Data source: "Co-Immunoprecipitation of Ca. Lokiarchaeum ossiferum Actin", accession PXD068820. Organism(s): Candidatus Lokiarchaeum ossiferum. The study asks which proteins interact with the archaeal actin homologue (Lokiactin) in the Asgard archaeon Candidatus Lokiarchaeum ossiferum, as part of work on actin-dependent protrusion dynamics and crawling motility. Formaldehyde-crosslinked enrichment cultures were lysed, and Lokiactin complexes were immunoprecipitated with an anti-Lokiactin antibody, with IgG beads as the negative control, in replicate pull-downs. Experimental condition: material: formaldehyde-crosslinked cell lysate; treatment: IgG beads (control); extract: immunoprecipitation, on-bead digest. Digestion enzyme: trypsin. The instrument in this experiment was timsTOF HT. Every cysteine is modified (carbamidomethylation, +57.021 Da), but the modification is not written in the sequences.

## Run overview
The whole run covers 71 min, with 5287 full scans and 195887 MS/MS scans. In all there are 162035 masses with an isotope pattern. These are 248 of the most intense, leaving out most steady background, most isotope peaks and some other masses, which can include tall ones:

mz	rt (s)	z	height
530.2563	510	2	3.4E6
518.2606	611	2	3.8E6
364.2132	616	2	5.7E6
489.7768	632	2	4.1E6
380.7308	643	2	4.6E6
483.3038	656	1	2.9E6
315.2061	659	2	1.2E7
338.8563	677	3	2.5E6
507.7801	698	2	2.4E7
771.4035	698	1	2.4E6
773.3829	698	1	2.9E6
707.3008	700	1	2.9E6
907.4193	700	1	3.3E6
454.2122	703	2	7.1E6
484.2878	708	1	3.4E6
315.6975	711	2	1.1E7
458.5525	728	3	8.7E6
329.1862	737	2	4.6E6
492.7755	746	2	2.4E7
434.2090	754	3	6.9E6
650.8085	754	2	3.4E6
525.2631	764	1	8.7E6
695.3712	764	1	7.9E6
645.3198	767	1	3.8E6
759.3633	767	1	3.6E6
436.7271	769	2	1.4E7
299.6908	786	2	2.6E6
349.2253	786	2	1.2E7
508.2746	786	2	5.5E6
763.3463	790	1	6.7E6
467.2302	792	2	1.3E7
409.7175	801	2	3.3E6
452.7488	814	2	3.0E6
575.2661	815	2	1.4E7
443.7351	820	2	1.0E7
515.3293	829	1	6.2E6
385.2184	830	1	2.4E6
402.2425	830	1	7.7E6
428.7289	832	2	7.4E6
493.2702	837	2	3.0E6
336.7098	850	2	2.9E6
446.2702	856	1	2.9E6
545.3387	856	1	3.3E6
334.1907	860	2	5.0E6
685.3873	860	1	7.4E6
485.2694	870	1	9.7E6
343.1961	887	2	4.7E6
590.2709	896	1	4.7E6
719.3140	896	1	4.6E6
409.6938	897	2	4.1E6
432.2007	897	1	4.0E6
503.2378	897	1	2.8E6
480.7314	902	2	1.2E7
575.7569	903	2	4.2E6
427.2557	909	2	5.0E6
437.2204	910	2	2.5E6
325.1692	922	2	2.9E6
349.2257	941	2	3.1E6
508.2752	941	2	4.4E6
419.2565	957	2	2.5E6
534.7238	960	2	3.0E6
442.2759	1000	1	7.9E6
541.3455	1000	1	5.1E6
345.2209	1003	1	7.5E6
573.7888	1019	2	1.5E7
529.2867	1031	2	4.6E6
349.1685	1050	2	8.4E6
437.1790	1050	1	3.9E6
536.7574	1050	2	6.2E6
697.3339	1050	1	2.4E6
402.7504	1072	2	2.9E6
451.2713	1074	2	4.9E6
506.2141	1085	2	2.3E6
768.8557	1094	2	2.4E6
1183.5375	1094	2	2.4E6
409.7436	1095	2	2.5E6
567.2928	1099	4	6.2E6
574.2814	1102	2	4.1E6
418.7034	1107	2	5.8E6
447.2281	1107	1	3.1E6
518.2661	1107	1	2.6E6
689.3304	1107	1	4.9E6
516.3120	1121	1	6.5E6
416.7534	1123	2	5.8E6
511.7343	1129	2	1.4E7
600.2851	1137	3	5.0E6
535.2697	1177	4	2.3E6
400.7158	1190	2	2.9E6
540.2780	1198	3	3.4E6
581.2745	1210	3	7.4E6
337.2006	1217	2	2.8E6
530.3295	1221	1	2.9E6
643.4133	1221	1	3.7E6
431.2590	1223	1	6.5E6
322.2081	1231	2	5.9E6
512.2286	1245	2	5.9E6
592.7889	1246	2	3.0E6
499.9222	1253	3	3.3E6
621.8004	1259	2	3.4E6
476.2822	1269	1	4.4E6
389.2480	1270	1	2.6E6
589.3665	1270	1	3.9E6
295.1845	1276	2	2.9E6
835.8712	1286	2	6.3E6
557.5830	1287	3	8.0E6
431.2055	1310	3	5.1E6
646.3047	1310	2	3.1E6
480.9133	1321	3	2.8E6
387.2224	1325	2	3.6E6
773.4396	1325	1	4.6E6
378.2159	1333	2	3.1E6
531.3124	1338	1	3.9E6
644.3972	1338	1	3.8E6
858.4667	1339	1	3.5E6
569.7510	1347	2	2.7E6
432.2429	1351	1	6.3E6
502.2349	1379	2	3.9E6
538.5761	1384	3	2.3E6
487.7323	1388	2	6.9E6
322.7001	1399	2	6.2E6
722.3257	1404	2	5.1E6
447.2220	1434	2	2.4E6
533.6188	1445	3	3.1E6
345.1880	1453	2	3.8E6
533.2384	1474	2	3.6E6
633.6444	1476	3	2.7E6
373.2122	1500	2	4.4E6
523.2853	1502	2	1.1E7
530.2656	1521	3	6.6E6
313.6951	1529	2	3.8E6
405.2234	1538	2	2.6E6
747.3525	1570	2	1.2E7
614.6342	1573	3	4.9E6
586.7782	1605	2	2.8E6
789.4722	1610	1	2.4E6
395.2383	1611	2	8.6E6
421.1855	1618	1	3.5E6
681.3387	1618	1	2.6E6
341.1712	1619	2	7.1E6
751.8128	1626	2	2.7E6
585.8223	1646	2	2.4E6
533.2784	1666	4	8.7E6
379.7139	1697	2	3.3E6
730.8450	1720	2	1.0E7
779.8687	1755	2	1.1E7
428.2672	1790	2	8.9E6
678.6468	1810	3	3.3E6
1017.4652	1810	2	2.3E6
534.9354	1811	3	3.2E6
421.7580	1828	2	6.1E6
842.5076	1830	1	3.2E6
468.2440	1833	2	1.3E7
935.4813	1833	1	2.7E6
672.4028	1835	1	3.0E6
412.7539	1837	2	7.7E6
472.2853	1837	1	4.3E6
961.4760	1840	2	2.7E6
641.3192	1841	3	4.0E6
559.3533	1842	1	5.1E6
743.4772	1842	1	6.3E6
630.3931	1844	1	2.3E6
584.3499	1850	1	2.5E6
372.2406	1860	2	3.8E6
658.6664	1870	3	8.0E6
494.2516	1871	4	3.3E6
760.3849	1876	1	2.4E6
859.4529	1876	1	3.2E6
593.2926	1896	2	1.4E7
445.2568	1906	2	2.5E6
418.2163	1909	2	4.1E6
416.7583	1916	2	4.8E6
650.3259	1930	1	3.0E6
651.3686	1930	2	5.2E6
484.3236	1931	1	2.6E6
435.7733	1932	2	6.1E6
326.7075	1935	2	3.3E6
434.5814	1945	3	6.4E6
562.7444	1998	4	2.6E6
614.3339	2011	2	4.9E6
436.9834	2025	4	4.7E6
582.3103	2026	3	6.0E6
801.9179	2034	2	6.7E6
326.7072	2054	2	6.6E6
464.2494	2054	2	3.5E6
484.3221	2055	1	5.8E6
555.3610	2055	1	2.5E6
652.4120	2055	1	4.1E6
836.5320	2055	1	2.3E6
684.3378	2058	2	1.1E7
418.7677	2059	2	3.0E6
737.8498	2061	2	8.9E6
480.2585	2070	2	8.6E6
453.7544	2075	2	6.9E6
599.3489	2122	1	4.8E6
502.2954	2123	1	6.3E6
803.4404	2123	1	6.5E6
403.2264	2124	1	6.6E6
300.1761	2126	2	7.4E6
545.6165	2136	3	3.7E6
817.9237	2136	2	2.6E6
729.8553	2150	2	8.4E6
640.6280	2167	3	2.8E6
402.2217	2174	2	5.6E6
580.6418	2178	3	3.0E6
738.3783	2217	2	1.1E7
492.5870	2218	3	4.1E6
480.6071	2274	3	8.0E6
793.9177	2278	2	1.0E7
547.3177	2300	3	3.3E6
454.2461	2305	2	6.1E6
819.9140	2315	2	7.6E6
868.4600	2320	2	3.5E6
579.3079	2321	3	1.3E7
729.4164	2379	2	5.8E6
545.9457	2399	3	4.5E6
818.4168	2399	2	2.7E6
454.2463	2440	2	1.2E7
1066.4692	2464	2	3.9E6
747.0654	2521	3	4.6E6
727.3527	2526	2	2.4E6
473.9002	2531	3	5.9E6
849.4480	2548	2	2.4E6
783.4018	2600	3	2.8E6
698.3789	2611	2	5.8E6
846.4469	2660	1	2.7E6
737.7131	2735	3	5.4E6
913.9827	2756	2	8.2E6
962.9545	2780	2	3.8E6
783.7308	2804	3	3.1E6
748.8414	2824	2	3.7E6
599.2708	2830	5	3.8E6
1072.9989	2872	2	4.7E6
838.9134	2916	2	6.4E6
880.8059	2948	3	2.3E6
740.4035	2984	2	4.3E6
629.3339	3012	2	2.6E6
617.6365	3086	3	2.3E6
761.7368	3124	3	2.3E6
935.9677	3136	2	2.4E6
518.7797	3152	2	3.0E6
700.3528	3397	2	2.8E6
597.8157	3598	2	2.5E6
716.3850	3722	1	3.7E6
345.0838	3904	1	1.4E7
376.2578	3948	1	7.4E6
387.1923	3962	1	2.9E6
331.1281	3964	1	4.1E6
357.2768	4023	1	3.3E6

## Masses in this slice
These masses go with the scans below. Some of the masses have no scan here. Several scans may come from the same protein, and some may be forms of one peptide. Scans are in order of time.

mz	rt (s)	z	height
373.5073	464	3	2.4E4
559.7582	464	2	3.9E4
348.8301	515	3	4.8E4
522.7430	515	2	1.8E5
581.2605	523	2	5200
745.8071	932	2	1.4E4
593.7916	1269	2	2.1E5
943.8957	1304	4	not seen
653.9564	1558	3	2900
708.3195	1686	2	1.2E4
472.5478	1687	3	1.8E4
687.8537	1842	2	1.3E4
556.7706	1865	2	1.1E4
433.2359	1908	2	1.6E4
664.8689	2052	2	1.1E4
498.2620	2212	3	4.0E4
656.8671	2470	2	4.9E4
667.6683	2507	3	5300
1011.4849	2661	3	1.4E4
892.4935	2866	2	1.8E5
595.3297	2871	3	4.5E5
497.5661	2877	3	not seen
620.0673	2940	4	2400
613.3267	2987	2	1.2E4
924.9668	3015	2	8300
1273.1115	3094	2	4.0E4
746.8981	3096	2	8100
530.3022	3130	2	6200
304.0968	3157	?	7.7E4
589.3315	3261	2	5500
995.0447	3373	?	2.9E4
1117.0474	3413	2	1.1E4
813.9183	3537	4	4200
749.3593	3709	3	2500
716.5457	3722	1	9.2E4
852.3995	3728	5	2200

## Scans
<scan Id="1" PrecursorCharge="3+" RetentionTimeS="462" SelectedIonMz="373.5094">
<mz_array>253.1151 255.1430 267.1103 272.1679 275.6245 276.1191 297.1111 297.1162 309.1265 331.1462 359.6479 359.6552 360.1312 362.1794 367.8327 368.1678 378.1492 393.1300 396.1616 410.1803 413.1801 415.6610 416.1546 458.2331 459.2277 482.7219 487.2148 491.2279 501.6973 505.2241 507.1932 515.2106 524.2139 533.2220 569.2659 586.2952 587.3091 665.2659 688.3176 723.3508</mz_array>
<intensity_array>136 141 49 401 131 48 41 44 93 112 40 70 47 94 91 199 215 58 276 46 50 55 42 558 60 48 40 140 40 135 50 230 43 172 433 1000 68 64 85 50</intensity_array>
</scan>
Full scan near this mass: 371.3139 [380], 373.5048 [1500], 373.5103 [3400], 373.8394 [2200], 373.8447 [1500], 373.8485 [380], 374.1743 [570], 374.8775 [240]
Fragment annotation:
255.1430,y_2-NH3
267.1103,b_5^2+
272.1679,y_2
309.1265,b_3
331.1462,b_6^2+
359.6552,b_7^2+
362.1794,y_6^2+
367.8327,parent-NH3^3+
368.1678,a_4
378.1492,b_4-H2O
396.1616,b_4
410.1803,internal SHQG
415.6610,b_8-NH3^2+
458.2331,y_4
482.7219,y_9-NH3^2+
491.2279,y_9^2+
505.2241,a_5
515.2106,b_5-H2O
533.2220,b_5
569.2659,y_5-NH3
586.2952,y_5
723.3508,y_6
Peptide: HGNSHQGEPR 99%
Source protein: Keratin, type I cytoskeletal 10 (KRT10, P13645, Homo sapiens) (or a close relative), a common contaminant

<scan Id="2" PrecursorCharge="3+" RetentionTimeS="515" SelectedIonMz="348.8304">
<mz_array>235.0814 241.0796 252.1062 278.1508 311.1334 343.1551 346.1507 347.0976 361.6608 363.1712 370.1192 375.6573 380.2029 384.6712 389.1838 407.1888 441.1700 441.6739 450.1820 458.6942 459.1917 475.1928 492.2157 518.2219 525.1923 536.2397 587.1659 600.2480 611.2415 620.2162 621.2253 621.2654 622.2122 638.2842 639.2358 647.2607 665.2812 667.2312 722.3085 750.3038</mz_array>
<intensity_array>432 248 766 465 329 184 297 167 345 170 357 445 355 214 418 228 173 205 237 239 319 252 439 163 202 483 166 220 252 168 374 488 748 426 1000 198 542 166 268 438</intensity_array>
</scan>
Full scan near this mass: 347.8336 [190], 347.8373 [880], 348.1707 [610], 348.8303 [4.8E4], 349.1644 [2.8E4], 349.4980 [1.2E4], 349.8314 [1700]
Fragment annotation:
252.1062,internal NH
278.1508,y_2
311.1334,b_5-NH3^2+
343.1551,parent-NH3^3+
363.1712,b_3-NH3
375.6573,b_6-NH3^2+
380.2029,b_3
389.1838,y_3-H2O
407.1888,y_3
441.1700,b_7-NH3^2+
450.1820,y_7-NH3^2+
458.6942,y_7^2+
492.2157,b_4-NH3
518.2219,y_4-H2O
525.1923,internal HEEE
536.2397,y_4
621.2654,b_5-NH3
638.2842,b_5
647.2607,y_5-H2O
665.2812,y_5
750.3038,b_6-NH3
Peptide: KNHEEEMK 99%
Source protein: Keratin, type I cytoskeletal 10 (KRT10, P13645, Homo sapiens) (or a close relative), a common contaminant

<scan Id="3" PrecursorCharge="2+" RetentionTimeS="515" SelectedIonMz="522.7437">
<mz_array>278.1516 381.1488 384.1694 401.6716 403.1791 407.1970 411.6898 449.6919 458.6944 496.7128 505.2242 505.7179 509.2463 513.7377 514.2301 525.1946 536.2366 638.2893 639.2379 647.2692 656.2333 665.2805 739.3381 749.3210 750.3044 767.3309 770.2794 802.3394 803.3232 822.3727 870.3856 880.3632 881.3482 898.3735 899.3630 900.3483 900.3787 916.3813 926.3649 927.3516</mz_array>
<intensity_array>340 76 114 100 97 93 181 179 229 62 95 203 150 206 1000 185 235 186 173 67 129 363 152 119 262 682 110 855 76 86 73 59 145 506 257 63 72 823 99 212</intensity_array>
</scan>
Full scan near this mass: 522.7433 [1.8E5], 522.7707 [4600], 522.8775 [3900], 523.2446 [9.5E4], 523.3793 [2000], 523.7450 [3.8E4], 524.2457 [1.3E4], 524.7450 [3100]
The same neutral mass as scan 2, in a different charge state and at about the same time. Recurring here: that scan's b_5, y_2, y_3, y_4, y_5 and y_7^2+.
Fragment annotation:
278.1516,y_2
381.1488,internal NHE
384.1694,b_6^2+
401.6716,y_6^2+
407.1970,y_3
449.6919,b_7^2+
458.6944,y_7^2+
509.2463,b_4
513.7377,parent-H2O^2+
514.2301,parent-NH3^2+
525.1946,internal HEEE
536.2366,y_4
638.2893,b_5
647.2692,y_5-H2O
665.2805,y_5
739.3381,a_6
749.3210,b_6-H2O
750.3044,b_6-NH3
767.3309,b_6
802.3394,y_6
880.3632,b_7-H2O
881.3482,b_7-NH3
898.3735,b_7
899.3630,y_7-NH3
916.3813,y_7
Peptide: KNHEEEMK 99%
Source protein: Keratin, type I cytoskeletal 10 (KRT10, P13645, Homo sapiens) (or a close relative), a common contaminant

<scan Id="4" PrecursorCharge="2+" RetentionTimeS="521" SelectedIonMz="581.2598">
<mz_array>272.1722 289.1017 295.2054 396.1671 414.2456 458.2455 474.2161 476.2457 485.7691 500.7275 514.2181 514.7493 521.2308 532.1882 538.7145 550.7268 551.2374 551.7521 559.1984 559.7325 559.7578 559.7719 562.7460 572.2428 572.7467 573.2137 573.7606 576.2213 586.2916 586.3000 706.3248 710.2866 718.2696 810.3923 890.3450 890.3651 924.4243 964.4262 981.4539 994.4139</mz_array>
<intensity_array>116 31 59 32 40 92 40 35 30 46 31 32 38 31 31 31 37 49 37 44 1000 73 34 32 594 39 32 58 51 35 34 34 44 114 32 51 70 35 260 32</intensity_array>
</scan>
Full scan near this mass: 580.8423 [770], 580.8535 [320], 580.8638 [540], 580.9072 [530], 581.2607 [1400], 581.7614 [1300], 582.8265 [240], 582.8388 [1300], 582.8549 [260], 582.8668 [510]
Relative to scan 1, this peptide measures about 43.00 Da heavier. Shared peaks include scan 1's y_2 and y_5. Moved by the same mass: that scan's b_5 to 576.2213.
Fragment annotation:
272.1722,y_2
559.1984,b_5-NH3
572.7467,parent-NH3^2+
576.2213,b_5
586.2916,y_5
706.3248,y_6-NH3
810.3923,y_7
890.3450,b_8
924.4243,y_8
964.4262,y_9-NH3
981.4539,y_9
Peptide: (carb)-HGNSHQGEPR 85%
Source protein: Keratin, type I cytoskeletal 10 (KRT10, P13645, Homo sapiens) (or a close relative), a common contaminant

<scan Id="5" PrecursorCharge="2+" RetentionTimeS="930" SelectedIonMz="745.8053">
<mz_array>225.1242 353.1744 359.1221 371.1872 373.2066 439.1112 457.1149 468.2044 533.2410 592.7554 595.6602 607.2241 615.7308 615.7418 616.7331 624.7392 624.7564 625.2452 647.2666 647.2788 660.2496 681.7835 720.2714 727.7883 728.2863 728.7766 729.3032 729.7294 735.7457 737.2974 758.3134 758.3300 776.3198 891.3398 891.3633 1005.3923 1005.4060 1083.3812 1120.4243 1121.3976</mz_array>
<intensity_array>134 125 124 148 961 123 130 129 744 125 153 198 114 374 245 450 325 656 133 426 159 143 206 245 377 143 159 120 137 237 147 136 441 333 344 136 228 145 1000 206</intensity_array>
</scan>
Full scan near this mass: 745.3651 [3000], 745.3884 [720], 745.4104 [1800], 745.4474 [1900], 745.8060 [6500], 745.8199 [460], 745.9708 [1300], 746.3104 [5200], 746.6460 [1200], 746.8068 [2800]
Fragment annotation:
225.1242,b_2-H2O
371.1872,b_3
373.2066,y_3
468.2044,b_4-H2O
533.2410,y_4
615.7418,y_10-H2O^2+
624.7392,y_10^2+
625.2452,y_10^2+ isotope
647.2788,y_5
737.2974,parent-NH3^2+
758.3134,y_6-H2O
776.3198,y_6
891.3398,y_7
1005.3923,y_8
1120.4243,y_9
Peptide: EIQDNDENCPEK 99%
Source protein: DUF4332 domain-containing protein (NEF87_002450, A0ABY6HRN1)

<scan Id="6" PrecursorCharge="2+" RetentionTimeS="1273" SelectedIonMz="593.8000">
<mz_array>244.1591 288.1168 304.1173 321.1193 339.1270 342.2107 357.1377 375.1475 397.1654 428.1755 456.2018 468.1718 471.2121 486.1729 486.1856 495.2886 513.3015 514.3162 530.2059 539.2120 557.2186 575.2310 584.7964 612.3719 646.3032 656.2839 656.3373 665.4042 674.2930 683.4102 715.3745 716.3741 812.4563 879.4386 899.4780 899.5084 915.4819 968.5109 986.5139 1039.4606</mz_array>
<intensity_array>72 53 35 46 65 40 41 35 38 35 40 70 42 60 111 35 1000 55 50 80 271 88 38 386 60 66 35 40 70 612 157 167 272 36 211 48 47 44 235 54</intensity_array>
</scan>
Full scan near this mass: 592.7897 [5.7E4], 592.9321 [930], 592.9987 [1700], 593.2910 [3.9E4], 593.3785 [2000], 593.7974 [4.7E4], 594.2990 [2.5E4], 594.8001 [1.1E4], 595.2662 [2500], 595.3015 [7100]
Fragment annotation:
288.1168,b_3
342.2107,y_7^2+
357.1377,b_4-H2O
375.1475,b_4
486.1856,b_5-H2O
495.2886,y_5-H2O
513.3015,y_5
557.2186,b_6-H2O
575.2310,b_6
584.7964,parent-H2O^2+
612.3719,y_6
646.3032,a_7
656.2839,b_7-H2O
665.4042,y_7-H2O
674.2930,b_7
683.4102,y_7
812.4563,y_8
899.4780,y_9
968.5109,y_10-H2O
986.5139,y_10
Peptide: EASSEAVPATPK 99%
Source protein: Ribonuclease PH (NEF87_002550, A0ABY6HS78)

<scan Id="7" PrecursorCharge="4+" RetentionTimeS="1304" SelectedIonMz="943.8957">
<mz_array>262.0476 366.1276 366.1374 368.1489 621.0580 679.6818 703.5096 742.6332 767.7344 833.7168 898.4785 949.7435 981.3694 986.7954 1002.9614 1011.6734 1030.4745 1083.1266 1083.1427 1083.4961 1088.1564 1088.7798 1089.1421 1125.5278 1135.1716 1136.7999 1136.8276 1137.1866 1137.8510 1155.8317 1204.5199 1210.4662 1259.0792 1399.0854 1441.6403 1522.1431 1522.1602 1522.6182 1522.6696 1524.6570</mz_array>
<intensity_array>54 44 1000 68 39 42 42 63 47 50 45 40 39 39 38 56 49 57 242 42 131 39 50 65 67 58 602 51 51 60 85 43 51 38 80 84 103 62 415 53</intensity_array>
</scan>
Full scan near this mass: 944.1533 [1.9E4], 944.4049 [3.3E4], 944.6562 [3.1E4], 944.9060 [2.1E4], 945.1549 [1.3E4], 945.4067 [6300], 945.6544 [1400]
Fragment annotation: none made
Peptide: no confident match

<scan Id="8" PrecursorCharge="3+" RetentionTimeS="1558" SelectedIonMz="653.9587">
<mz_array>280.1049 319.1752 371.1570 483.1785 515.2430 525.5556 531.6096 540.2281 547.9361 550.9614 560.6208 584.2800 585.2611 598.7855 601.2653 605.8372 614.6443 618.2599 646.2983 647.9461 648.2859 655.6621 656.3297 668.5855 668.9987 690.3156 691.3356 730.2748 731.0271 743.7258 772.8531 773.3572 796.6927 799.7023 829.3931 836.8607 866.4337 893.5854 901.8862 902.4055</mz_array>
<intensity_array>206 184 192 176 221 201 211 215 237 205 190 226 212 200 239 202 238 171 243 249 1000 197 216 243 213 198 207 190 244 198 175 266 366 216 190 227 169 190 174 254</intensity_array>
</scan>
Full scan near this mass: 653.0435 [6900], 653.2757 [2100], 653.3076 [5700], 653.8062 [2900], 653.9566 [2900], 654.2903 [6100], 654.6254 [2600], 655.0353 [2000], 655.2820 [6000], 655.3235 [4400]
Fragment annotation:
319.1752,y_3
601.2653,y_15^3+
646.2983,y_11-H2O^2+
647.9461,parent-H2O^3+
648.2859,parent-NH3^3+
690.3156,b_12-H2O^2+
691.3356,y_6
836.8607,y_14^2+
Peptide: GTEEPHDPVCFKEDGSR 60%
Source protein: Ribonuclease PH (NEF87_002550, A0ABY6HS78), if the peptide is right

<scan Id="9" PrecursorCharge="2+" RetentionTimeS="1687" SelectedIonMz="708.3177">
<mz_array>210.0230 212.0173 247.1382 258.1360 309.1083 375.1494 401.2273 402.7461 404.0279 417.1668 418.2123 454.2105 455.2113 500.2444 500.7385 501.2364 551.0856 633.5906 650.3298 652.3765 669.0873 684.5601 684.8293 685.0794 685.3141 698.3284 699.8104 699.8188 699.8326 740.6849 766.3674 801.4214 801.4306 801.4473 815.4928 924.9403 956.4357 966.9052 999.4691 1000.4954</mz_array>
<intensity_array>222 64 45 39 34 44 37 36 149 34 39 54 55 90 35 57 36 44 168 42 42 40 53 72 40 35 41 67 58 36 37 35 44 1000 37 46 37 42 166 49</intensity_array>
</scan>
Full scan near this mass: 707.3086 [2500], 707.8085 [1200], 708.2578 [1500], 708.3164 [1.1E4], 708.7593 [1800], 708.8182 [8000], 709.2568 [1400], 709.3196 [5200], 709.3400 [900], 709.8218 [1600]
Fragment annotation:
417.1668,b_4
454.2105,y_3
500.2444,y_8^2+
650.3298,y_5
699.8104,parent-NH3^2+
999.4691,y_8
Peptide: GTEEPHDPVCFK 90%
Source protein: Ribonuclease PH (NEF87_002550, A0ABY6HS78)

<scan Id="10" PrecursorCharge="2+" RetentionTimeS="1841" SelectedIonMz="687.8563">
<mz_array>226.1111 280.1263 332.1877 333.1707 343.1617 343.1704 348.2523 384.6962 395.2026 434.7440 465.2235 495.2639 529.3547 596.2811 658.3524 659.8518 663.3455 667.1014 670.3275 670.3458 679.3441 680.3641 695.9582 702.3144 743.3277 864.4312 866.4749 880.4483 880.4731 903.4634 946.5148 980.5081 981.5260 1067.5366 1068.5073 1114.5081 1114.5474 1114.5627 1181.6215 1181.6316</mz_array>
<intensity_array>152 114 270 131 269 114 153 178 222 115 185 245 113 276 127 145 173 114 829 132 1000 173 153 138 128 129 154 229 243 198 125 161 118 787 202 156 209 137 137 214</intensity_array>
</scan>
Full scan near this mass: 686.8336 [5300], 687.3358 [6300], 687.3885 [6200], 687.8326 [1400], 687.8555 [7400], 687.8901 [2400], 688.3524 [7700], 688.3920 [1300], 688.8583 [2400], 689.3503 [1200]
Fragment annotation:
395.2026,b_4
596.2811,b_6
679.3441,parent-NH3^2+
866.4749,y_7
980.5081,y_8
1067.5366,y_9
Peptide: GHISNSYLDLQK 90%
Source protein: Ferredoxin-type protein NapF (NEF87_004056, A0ABY6HW74)

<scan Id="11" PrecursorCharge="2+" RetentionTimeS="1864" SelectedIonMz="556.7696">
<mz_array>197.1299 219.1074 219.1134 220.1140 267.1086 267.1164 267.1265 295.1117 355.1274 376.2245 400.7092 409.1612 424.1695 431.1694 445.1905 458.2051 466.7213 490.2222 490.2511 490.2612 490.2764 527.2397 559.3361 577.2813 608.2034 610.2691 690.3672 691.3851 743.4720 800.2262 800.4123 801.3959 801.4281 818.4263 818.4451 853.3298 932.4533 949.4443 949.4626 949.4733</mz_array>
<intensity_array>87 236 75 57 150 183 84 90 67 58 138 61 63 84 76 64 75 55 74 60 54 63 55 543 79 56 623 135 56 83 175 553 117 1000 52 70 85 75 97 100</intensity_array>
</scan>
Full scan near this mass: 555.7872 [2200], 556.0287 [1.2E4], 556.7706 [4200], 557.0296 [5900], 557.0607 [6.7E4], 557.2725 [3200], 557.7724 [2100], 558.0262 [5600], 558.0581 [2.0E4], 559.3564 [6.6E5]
Fragment annotation:
267.1164,a_2
295.1117,b_2
400.7092,y_7-H2O^2+
445.1905,internal ISDE
466.7213,y_8-NH3^2+
490.2511,y_4
577.2813,y_5
690.3672,y_6
800.4123,y_7-H2O
801.3959,y_7-NH3
818.4263,y_7
949.4626,y_8
Peptide: YMQISDEVK 99%
Source protein: Ribonuclease PH (NEF87_002550, A0ABY6HS78)

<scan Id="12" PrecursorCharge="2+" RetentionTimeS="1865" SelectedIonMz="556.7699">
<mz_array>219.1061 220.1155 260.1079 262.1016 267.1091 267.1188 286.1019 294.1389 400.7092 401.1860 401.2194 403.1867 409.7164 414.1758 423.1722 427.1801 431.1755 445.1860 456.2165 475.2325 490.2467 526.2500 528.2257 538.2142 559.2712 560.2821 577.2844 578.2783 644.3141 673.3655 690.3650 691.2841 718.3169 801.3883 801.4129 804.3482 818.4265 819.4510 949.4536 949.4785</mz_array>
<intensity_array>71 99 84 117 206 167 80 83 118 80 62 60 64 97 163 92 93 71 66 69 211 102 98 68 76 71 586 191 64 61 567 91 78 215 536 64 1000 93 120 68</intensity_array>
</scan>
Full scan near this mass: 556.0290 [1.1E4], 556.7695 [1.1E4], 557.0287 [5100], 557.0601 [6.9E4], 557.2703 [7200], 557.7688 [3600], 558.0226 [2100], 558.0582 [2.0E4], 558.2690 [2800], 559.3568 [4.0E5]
Same precursor as scan 11 and at about the same time. Shared peaks include that scan's y_4, y_5, y_6, y_7 and y_8.
Fragment annotation:
260.1079,internal MQ
267.1188,a_2
400.7092,y_7-H2O^2+
409.7164,y_7^2+
423.1722,b_3
431.1755,internal SDEV
475.2325,y_8^2+
490.2467,y_4
559.2712,y_5-H2O
577.2844,y_5
690.3650,y_6
801.3883,y_7-NH3
818.4265,y_7
949.4536,y_8
Peptide: YMQISDEVK 99%
Source protein: Ribonuclease PH (NEF87_002550, A0ABY6HS78)

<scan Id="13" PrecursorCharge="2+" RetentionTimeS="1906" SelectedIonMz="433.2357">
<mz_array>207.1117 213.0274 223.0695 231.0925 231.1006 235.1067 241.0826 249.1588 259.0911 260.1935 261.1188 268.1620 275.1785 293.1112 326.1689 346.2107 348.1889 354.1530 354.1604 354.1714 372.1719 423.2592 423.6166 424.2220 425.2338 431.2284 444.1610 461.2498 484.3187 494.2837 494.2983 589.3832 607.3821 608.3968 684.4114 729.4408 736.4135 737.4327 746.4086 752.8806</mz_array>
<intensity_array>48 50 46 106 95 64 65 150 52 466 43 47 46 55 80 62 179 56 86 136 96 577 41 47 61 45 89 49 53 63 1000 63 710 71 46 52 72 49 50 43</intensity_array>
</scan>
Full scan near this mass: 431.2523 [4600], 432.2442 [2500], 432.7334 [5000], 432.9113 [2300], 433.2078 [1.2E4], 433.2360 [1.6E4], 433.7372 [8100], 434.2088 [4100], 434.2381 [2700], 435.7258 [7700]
Fragment annotation:
207.1117,internal AY-CO
231.1006,a_2
235.1067,internal AY
241.0826,b_2-H2O
259.0911,b_2
260.1935,y_2
348.1889,internal LAY
354.1714,b_3-H2O
372.1719,b_3
423.2592,y_3
424.2220,parent-H2O^2+
494.2983,y_4
607.3821,y_5
736.4135,y_6
Peptide: EELAYLK 75%
Source protein: Keratin, type I cytoskeletal 10 (KRT10, P13645, Homo sapiens) (or a close relative), a common contaminant, if the peptide is right

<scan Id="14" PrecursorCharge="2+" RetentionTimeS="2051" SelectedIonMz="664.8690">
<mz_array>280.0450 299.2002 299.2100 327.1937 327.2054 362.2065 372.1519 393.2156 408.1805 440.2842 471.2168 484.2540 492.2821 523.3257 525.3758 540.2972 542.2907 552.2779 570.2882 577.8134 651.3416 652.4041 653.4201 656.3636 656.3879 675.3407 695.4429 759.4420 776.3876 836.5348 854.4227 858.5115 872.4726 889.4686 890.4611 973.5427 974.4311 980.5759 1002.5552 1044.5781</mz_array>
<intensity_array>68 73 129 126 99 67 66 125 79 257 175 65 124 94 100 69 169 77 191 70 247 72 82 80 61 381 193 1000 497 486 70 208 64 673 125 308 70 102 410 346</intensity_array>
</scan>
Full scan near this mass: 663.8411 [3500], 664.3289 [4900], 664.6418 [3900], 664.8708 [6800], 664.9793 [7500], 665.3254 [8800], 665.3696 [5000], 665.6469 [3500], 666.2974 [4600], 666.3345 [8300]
Fragment annotation:
372.1519,internal GQAD
393.2156,y_3
471.2168,b_5
492.2821,y_4
542.2907,a_6
552.2779,b_6-H2O
570.2882,b_6
577.8134,y_11-H2O^2+
695.4429,y_7-CH4SO
759.4420,y_7
858.5115,y_8
973.5427,y_9
980.5759,y_10-CH4SO
1044.5781,y_10
Peptide: VGQADVPAVVVM(ox)K 99%
Source protein: Ribonuclease PH (NEF87_002550, A0ABY6HS78)

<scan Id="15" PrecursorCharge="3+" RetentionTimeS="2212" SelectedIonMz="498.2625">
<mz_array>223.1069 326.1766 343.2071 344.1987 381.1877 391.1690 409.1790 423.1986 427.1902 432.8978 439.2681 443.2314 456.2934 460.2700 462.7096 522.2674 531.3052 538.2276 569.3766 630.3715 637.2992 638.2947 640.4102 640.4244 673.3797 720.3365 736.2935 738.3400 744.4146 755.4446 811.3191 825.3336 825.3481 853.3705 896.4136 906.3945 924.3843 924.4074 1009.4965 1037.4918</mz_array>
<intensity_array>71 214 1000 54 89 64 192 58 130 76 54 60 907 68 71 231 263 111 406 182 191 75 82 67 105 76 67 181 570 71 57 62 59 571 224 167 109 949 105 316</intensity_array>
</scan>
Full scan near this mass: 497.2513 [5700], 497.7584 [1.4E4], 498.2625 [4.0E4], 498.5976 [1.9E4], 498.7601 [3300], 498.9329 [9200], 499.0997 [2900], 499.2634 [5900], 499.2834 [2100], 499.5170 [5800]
Fragment annotation:
427.1902,y_7^2+
462.7096,y_8^2+
853.3705,y_7
906.3945,y_8-H2O
924.4074,y_8
1037.4918,y_9
Peptide: TIIQLANFGMQEK 80%
Source protein: 4Fe-4S ferredoxin-type domain-containing protein (NEF87_003526, A0ABY6HV20), if the peptide is right

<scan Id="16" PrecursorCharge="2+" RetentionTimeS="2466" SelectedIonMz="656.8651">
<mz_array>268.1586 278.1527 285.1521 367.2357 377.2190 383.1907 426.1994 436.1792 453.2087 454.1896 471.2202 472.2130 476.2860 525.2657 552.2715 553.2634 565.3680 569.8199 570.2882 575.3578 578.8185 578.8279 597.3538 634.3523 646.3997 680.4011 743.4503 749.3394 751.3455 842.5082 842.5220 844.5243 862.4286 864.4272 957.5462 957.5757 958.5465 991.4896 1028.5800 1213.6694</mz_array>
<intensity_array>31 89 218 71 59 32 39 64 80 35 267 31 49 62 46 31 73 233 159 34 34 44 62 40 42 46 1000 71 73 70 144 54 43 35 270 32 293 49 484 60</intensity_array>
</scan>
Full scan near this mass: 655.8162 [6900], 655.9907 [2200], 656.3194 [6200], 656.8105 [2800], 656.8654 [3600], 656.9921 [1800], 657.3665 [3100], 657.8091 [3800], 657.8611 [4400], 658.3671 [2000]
Relative to scan 14, this peptide measures about 16.01 Da lighter. Recurring here: scan 14's b_5 and b_6. Shifted by that mass: scan 14's y_4 to 476.2860, y_7 to 743.4503, y_8 to 842.5220, y_9 to 957.5462, y_10 to 1028.5800.
Fragment annotation:
278.1527,y_2
285.1521,b_3
367.2357,internal VPAV
377.2190,y_3
383.1907,internal ADVP
453.2087,b_5-H2O
454.1896,b_5-NH3
471.2202,b_5
476.2860,y_4
552.2715,b_6-H2O
553.2634,b_6-NH3
569.8199,y_11-H2O^2+
570.2882,b_6
575.3578,y_5
578.8279,y_11^2+
646.3997,y_6
743.4503,y_7
842.5220,y_8
957.5462,y_9
958.5465,y_9 isotope
1028.5800,y_10
1213.6694,y_12
Peptide: VGQADVPAVVVMK 99%
Source protein: Ribonuclease PH (NEF87_002550, A0ABY6HS78)

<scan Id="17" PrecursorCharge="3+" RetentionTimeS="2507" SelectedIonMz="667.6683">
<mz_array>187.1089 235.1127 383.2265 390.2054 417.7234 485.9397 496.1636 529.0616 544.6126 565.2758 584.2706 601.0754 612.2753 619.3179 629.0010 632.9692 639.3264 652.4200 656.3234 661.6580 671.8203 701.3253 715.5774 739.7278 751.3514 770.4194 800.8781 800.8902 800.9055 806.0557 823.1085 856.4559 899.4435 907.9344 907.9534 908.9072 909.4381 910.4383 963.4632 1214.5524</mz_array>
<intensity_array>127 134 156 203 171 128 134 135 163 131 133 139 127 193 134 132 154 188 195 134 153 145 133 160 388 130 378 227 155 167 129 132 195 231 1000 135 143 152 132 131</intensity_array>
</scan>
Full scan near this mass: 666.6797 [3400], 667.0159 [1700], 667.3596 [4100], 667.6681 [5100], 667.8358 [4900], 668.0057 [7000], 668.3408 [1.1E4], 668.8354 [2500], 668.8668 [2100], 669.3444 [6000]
Fragment annotation:
187.1089,b_2
751.3514,y_13^2+
800.8902,y_14^2+
899.4435,b_16^2+
907.9534,y_16^2+
963.4632,y_9
Peptide: SVTLVNTHWNETNAVMGK 90%
Source protein: ribonucleoside-triphosphate reductase (thioredoxin) (NEF87_002930, A0ABY6HT05)

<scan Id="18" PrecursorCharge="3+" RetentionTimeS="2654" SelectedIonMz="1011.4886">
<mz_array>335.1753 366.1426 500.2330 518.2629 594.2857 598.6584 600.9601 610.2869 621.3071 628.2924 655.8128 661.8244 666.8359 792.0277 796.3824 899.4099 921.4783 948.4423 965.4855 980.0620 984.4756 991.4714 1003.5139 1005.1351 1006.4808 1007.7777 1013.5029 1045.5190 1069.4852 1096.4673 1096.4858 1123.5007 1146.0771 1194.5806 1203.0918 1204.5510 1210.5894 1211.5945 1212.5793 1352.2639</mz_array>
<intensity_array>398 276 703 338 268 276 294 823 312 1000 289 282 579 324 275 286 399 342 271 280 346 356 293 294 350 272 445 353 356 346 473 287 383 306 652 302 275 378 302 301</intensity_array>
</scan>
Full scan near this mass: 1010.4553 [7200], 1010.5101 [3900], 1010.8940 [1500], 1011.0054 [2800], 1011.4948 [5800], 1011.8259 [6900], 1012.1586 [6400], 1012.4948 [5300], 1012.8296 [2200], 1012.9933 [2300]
Fragment annotation:
948.4423,y_15^2+
1069.4852,y_18-NH3^2+
1204.5510,b_21^2+
1210.5894,y_21^2+
Peptide: MMFSLAPPMAGFFEFSLMRTDGKFDR picked at isotope +3 55%
Source protein: Ferredoxin-type protein NapF (NEF87_004056, A0ABY6HW74), if the peptide is right

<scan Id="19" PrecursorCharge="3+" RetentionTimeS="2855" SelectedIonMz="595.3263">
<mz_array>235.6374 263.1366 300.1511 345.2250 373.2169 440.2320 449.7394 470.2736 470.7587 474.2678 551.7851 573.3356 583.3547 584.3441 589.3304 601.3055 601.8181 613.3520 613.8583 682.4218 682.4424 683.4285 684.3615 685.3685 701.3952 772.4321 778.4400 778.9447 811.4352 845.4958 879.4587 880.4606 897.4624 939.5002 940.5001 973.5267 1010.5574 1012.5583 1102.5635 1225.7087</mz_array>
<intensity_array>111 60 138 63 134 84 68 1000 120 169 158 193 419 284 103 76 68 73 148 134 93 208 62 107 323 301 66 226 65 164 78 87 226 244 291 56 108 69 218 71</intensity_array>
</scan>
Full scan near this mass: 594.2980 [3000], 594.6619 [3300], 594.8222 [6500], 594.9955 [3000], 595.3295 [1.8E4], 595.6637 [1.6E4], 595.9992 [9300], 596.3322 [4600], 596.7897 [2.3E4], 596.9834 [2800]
Fragment annotation:
345.2250,y_3
440.2320,b_8-H2O^2+
474.2678,y_4
573.3356,y_5
584.3441,b_5
701.3952,y_6
772.4321,y_7
879.4587,b_8-H2O
880.4606,b_8-H2O isotope
897.4624,b_8
1010.5574,b_9
Peptide: KIDNLPESIAQVEGLR picked at isotope +2 90%
Source protein: ribonucleoside-triphosphate reductase (thioredoxin) (NEF87_002930, A0ABY6HT05)

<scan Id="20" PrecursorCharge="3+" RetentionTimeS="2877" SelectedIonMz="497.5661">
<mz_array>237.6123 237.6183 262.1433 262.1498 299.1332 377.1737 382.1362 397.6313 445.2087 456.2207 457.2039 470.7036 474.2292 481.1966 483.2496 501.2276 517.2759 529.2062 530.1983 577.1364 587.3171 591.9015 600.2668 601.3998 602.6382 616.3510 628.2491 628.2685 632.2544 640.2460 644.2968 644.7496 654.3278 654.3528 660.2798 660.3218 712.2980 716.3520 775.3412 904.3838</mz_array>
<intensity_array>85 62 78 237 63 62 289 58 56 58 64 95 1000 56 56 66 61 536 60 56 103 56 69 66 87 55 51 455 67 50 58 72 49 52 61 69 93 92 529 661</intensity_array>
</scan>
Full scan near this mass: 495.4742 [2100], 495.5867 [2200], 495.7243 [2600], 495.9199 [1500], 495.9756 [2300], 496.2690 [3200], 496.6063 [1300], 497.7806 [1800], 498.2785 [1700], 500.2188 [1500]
Fragment annotation:
237.6183,y_4^2+
262.1498,y_2
377.1737,y_3
382.1362,b_3
456.2207,y_4-H2O
457.2039,y_4-NH3
474.2292,y_4
529.2062,b_4
587.3171,y_5
628.2685,b_5
716.3520,y_6
775.3412,b_6
904.3838,b_7
Peptide: DEHFVFEIPDSR 99%
Source protein: ribonucleoside-triphosphate reductase (thioredoxin) (NEF87_002930, A0ABY6HT05)

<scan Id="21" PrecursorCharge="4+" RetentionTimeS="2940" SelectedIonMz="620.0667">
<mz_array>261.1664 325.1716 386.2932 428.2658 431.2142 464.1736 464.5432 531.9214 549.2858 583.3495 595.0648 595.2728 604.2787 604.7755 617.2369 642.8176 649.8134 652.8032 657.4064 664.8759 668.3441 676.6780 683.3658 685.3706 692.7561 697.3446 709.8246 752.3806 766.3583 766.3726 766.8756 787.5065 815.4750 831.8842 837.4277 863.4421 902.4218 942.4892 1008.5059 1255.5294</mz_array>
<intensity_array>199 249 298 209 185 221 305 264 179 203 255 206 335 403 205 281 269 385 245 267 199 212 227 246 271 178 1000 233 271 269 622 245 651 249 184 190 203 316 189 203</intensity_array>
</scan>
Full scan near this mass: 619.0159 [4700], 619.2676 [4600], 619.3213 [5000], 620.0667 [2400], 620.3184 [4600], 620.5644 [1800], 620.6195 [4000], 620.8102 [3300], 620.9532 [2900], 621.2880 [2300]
Fragment annotation:
595.2728,b_10-H2O^2+
604.2787,b_10^2+
604.7755,b_10^2+ isotope
652.8032,b_11^2+
657.4064,y_5
709.8246,b_12^2+
766.3726,b_13^2+
815.4750,y_7
831.8842,b_14^2+
Peptide: RVYEFSSSHNPNIMASILFHK 90%
Source protein: GTP-binding protein (NEF87_001487, A0ABY6HS36)

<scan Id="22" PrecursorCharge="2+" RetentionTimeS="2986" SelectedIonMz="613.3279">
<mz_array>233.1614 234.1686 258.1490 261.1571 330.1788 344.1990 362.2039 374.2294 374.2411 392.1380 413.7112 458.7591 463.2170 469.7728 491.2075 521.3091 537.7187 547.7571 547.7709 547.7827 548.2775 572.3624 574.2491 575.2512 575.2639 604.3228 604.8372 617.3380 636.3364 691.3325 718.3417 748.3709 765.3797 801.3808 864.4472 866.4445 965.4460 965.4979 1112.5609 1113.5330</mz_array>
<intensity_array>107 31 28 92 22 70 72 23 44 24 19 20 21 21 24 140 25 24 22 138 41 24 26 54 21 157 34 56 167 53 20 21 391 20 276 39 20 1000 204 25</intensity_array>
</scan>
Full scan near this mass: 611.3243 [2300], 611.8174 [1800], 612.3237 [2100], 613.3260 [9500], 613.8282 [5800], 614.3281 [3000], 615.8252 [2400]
Fragment annotation:
233.1614,a_2
258.1490,y_2-NH3
261.1571,b_2
344.1990,b_3-H2O
362.2039,b_3
374.2411,y_3
521.3091,y_4
547.7827,y_9-H2O^2+
548.2775,y_9-NH3^2+
604.3228,parent-H2O^2+
636.3364,y_5
765.3797,y_6
864.4472,y_7
965.4979,y_8
1112.5609,y_9
Peptide: IFTVEDFVQK 99%
Source protein: DUF4332 domain-containing protein (NEF87_002450, A0ABY6HRN1)

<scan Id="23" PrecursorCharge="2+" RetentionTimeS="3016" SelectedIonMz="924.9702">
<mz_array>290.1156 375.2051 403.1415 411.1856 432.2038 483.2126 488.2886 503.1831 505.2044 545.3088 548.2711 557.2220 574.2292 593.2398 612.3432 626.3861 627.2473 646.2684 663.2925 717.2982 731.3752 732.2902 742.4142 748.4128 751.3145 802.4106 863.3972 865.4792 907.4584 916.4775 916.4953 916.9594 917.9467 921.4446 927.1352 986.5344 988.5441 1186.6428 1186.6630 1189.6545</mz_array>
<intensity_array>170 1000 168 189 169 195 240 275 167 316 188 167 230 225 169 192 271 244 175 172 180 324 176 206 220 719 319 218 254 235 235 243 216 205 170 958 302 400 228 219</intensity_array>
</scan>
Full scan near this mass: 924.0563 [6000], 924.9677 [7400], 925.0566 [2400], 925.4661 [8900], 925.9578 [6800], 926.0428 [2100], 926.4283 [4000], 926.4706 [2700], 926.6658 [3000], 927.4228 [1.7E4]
Fragment annotation:
375.2051,y_3
488.2886,y_4
503.1831,b_5-H2O
545.3088,y_5
574.2292,b_6-H2O
731.3752,y_7
732.2902,b_8-H2O
802.4106,y_8
863.3972,b_9
986.5344,y_10
1186.6428,y_12
Peptide: CASTTAASLALADAGIPMK 90%
Source protein: Ribonuclease PH (NEF87_002550, A0ABY6HS78)

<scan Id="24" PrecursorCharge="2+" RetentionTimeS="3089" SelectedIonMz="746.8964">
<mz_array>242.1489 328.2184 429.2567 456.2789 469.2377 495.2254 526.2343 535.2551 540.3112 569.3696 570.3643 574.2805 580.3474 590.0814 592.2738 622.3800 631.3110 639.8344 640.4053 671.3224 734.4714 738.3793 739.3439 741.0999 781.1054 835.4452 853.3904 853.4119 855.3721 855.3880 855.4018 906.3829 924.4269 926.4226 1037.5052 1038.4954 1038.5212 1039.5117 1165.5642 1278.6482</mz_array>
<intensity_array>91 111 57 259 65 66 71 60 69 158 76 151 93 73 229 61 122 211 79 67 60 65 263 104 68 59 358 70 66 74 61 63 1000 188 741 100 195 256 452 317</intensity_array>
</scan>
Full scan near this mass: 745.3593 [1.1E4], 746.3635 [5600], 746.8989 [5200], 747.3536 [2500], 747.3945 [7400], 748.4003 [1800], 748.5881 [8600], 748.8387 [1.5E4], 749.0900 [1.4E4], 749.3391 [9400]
Fragment annotation:
242.1489,internal IQ
328.2184,b_3
456.2789,b_4
535.2551,y_4
569.3696,b_5
574.2805,y_10-H2O^2+
592.2738,y_5
622.3800,b_6-H2O
631.3110,y_11-NH3^2+
639.8344,y_11^2+
640.4053,b_6
738.3793,parent-NH3^2+
739.3439,y_6
853.3904,y_7
924.4269,y_8
1037.5052,y_9
1165.5642,y_10
1278.6482,y_11
Peptide: TIIQLANFGMQEK 99%
Source protein: 4Fe-4S ferredoxin-type domain-containing protein (NEF87_003526, A0ABY6HV20)

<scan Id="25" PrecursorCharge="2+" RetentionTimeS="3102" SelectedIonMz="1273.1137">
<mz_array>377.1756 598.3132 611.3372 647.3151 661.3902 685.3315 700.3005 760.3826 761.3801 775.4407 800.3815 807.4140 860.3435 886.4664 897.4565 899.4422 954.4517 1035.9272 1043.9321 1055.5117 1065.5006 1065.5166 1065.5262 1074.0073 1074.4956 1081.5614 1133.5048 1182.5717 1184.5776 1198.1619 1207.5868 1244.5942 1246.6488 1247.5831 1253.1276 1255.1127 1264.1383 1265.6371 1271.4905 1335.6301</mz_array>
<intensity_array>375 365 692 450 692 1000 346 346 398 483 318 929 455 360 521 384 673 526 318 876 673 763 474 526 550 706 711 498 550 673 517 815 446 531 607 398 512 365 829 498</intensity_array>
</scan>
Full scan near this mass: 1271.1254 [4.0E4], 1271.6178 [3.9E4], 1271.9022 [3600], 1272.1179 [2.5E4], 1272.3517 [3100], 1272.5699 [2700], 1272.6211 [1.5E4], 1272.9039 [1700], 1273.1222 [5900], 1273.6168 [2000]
Fragment annotation: none made
Peptide: unknown

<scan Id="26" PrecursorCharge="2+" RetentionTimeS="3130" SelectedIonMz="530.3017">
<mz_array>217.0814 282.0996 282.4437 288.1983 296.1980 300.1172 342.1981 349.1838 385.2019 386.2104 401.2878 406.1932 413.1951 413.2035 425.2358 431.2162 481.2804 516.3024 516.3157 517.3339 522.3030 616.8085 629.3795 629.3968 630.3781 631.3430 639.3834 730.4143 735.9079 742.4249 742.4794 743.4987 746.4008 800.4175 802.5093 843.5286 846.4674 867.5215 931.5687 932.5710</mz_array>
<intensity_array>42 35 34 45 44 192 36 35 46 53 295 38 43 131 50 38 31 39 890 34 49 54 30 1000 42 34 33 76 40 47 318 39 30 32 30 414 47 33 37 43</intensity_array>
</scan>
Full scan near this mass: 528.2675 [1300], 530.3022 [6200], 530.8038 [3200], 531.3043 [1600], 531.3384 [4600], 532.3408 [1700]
Fragment annotation:
217.0814,b_2
288.1983,y_2
300.1172,b_3-H2O
401.2878,y_3
413.2035,b_4-H2O
431.2162,b_4
516.3157,y_4
629.3968,y_5
742.4794,y_6
843.5286,y_7
Peptide: ESTLIDILR 99%
Source protein: ribonucleoside-triphosphate reductase (thioredoxin) (NEF87_002930, A0ABY6HT05)

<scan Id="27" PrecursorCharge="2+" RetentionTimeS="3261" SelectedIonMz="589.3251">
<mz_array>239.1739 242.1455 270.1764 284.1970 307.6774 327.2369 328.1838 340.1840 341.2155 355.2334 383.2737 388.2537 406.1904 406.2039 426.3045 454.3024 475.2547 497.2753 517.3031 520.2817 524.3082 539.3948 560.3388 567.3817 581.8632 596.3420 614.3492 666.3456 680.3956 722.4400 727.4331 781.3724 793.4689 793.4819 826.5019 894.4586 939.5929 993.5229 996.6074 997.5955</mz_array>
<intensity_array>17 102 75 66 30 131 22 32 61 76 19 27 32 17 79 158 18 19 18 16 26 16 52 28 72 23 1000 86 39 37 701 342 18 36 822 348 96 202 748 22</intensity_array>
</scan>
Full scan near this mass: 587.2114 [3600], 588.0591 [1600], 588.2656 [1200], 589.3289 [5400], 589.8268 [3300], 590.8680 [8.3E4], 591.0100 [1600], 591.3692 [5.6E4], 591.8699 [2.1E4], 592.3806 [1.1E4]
Fragment annotation:
284.1970,b_3
406.1904,y_4
666.3456,y_6
781.3724,y_7
894.4586,y_8
993.5229,y_9
Peptide: ALVLDFISGDK 99%
Source protein: Ferredoxin-type protein NapF (NEF87_004056, A0ABY6HW74)

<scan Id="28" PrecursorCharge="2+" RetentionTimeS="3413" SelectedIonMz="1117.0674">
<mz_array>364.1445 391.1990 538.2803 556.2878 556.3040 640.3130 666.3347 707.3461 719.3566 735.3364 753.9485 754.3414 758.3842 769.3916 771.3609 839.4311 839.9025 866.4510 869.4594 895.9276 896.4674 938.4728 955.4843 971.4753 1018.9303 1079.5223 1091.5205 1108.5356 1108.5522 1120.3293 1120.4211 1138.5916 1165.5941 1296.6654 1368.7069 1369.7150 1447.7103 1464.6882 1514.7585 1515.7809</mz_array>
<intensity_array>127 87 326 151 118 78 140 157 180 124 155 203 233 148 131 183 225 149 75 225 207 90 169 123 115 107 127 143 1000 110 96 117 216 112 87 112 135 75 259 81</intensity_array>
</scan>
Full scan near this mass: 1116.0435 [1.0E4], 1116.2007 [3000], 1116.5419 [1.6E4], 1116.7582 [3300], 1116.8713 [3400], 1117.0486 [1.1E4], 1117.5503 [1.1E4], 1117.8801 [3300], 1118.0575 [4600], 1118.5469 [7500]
Fragment annotation:
538.2803,b_5-H2O
556.3040,b_5
640.3130,y_11-NH3^2+
719.3566,b_6
769.3916,y_6
839.4311,y_14^2+
938.4728,y_8-NH3
955.4843,y_8
1108.5522,parent-NH3^2+
1165.5941,y_10-NH3
1296.6654,y_11
1447.7103,b_13-NH3
1514.7585,y_13
Peptide: EAELLYFANINSVQELSHR 90%
Source protein: DUF4332 domain-containing protein (NEF87_002450, A0ABY6HRN1)

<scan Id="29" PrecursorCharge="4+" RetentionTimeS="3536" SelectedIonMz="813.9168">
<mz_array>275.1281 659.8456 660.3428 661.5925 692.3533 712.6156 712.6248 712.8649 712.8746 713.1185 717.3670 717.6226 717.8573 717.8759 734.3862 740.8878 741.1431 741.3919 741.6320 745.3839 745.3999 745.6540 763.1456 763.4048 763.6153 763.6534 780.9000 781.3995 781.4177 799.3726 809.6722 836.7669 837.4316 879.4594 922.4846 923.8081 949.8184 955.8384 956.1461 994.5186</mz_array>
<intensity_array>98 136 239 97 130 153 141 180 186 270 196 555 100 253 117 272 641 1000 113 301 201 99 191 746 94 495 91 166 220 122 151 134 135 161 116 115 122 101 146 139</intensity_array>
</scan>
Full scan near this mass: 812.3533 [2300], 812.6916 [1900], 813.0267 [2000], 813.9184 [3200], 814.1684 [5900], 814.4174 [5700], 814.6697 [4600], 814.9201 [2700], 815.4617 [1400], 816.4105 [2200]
Fragment annotation: none made
Peptide: unidentified

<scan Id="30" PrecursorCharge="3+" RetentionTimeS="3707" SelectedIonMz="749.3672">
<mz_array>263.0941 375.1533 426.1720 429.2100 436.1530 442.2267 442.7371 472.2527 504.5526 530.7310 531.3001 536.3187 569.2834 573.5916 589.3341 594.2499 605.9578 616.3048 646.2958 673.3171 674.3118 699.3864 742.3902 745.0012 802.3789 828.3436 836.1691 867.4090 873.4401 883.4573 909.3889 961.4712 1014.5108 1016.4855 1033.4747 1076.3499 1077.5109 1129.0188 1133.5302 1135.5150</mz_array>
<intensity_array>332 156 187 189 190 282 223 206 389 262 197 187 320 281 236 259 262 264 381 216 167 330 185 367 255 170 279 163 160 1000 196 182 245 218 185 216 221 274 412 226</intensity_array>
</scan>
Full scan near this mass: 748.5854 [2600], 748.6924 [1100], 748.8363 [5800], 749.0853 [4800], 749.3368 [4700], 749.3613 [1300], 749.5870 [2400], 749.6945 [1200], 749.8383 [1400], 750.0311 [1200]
Fragment annotation:
442.2267,y_7^2+
536.3187,b_5
673.3171,y_5
699.3864,b_6
883.4573,y_7
961.4712,b_8
1014.5108,y_8
1133.5302,b_10
Peptide: HLITAYFDGDVMPIYDFTK 90%
Source protein: ribonucleoside-triphosphate reductase (thioredoxin) (NEF87_002930, A0ABY6HT05)

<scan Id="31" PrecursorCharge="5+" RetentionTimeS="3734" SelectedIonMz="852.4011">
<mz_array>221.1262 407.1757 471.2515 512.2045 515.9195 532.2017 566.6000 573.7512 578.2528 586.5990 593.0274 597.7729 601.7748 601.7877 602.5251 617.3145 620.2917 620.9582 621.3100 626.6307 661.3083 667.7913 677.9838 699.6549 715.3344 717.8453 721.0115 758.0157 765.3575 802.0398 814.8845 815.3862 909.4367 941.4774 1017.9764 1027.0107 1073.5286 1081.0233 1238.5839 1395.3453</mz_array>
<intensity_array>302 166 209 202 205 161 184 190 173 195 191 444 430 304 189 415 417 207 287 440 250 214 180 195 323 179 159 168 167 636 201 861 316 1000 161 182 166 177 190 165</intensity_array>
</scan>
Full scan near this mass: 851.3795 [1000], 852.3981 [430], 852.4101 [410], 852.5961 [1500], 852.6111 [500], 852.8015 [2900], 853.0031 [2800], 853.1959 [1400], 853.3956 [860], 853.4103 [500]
Fragment annotation: none made
Peptide: unknown

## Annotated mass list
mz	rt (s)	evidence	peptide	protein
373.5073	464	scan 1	HGNSHQGEPR	KRT10 of Homo sapiens (or a close relative), a contaminant
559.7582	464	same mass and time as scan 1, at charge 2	HGNSHQGEPR	KRT10 of Homo sapiens (or a close relative), a contaminant
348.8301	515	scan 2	KNHEEEMK	KRT10 of Homo sapiens (or a close relative), a contaminant
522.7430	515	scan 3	KNHEEEMK	KRT10 of Homo sapiens (or a close relative), a contaminant
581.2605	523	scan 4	(carb)-HGNSHQGEPR	KRT10 of Homo sapiens (or a close relative), a contaminant
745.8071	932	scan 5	EIQDNDENCPEK	DUF4332 domain-containing protein (A0ABY6HRN1)
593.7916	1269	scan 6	EASSEAVPATPK	Ribonuclease PH (A0ABY6HS78)
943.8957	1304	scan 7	unknown	-
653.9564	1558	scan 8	GTEEPHDPVCFKEDGSR (uncertain)	Ribonuclease PH (A0ABY6HS78), if the peptide is right
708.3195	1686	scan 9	GTEEPHDPVCFK	Ribonuclease PH (A0ABY6HS78)
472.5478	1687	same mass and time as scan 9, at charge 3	GTEEPHDPVCFK	Ribonuclease PH (A0ABY6HS78)
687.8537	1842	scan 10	GHISNSYLDLQK	Ferredoxin-type protein NapF (A0ABY6HW74)
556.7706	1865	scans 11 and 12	YMQISDEVK	Ribonuclease PH (A0ABY6HS78)
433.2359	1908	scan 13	EELAYLK (uncertain)	KRT10 of Homo sapiens (or a close relative), a contaminant, if the peptide is right
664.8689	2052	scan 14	VGQADVPAVVVM(ox)K	Ribonuclease PH (A0ABY6HS78)
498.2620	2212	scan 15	TIIQLANFGMQEK (uncertain)	4Fe-4S ferredoxin-type domain-containing protein (A0ABY6HV20), if the peptide is right
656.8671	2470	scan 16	VGQADVPAVVVMK	Ribonuclease PH (A0ABY6HS78)
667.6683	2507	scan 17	SVTLVNTHWNETNAVMGK	ribonucleoside-triphosphate reductase (thioredoxin) (A0ABY6HT05)
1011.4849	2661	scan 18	MMFSLAPPMAGFFEFSLMRTDGKFDR picked at isotope +3 (uncertain)	Ferredoxin-type protein NapF (A0ABY6HW74), if the peptide is right
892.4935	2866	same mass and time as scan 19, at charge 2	KIDNLPESIAQVEGLR picked at isotope +2	ribonucleoside-triphosphate reductase (thioredoxin) (A0ABY6HT05)
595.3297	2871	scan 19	KIDNLPESIAQVEGLR picked at isotope +2	ribonucleoside-triphosphate reductase (thioredoxin) (A0ABY6HT05)
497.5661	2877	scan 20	DEHFVFEIPDSR	ribonucleoside-triphosphate reductase (thioredoxin) (A0ABY6HT05)
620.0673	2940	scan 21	RVYEFSSSHNPNIMASILFHK	GTP-binding protein (A0ABY6HS36)
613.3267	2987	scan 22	IFTVEDFVQK	DUF4332 domain-containing protein (A0ABY6HRN1)
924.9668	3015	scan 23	CASTTAASLALADAGIPMK	Ribonuclease PH (A0ABY6HS78)
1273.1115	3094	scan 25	unknown	-
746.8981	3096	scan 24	TIIQLANFGMQEK	4Fe-4S ferredoxin-type domain-containing protein (A0ABY6HV20)
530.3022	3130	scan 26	ESTLIDILR	ribonucleoside-triphosphate reductase (thioredoxin) (A0ABY6HT05)
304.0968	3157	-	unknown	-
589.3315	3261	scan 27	ALVLDFISGDK	Ferredoxin-type protein NapF (A0ABY6HW74)
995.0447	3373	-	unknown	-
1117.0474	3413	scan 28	EAELLYFANINSVQELSHR	DUF4332 domain-containing protein (A0ABY6HRN1)
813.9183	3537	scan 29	unknown	-
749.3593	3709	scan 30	HLITAYFDGDVMPIYDFTK	ribonucleoside-triphosphate reductase (thioredoxin) (A0ABY6HT05)
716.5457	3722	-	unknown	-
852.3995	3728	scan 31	unknown	-

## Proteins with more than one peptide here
- Scans 1, 2, 3 and 4: 2 peptides of Keratin, type I cytoskeletal 10 (KRT10, P13645, Homo sapiens), a common contaminant. These scans cover residues 185-194 and 285-292 of its 584 residues. Scan 13 may belong here too.
- Scans 5, 22 and 28: 3 peptides of DUF4332 domain-containing protein (NEF87_002450, A0ABY6HRN1). These scans cover residues 69-87, 157-166 and 232-243 of its 260 residues.
- Scans 6, 9, 11, 12, 14, 16 and 23: 5 peptides of Ribonuclease PH (NEF87_002550, A0ABY6HS78). These scans cover residues 6-17, 143-161, 187-199, 243-251 and 269-280 of its 322 residues. Scan 8 may belong here too.
- Scans 10 and 27: 2 peptides of Ferredoxin-type protein NapF (NEF87_004056, A0ABY6HW74). These scans cover residues 2-13 and 79-89 of its 443 residues. Scan 18 may belong here too.
- Scans 17, 19, 20, 26 and 30: 5 peptides of ribonucleoside-triphosphate reductase (thioredoxin) (NEF87_002930, A0ABY6HT05). These scans cover residues 270-281, 290-308, 498-515, 604-612 and 797-812 of its 868 residues.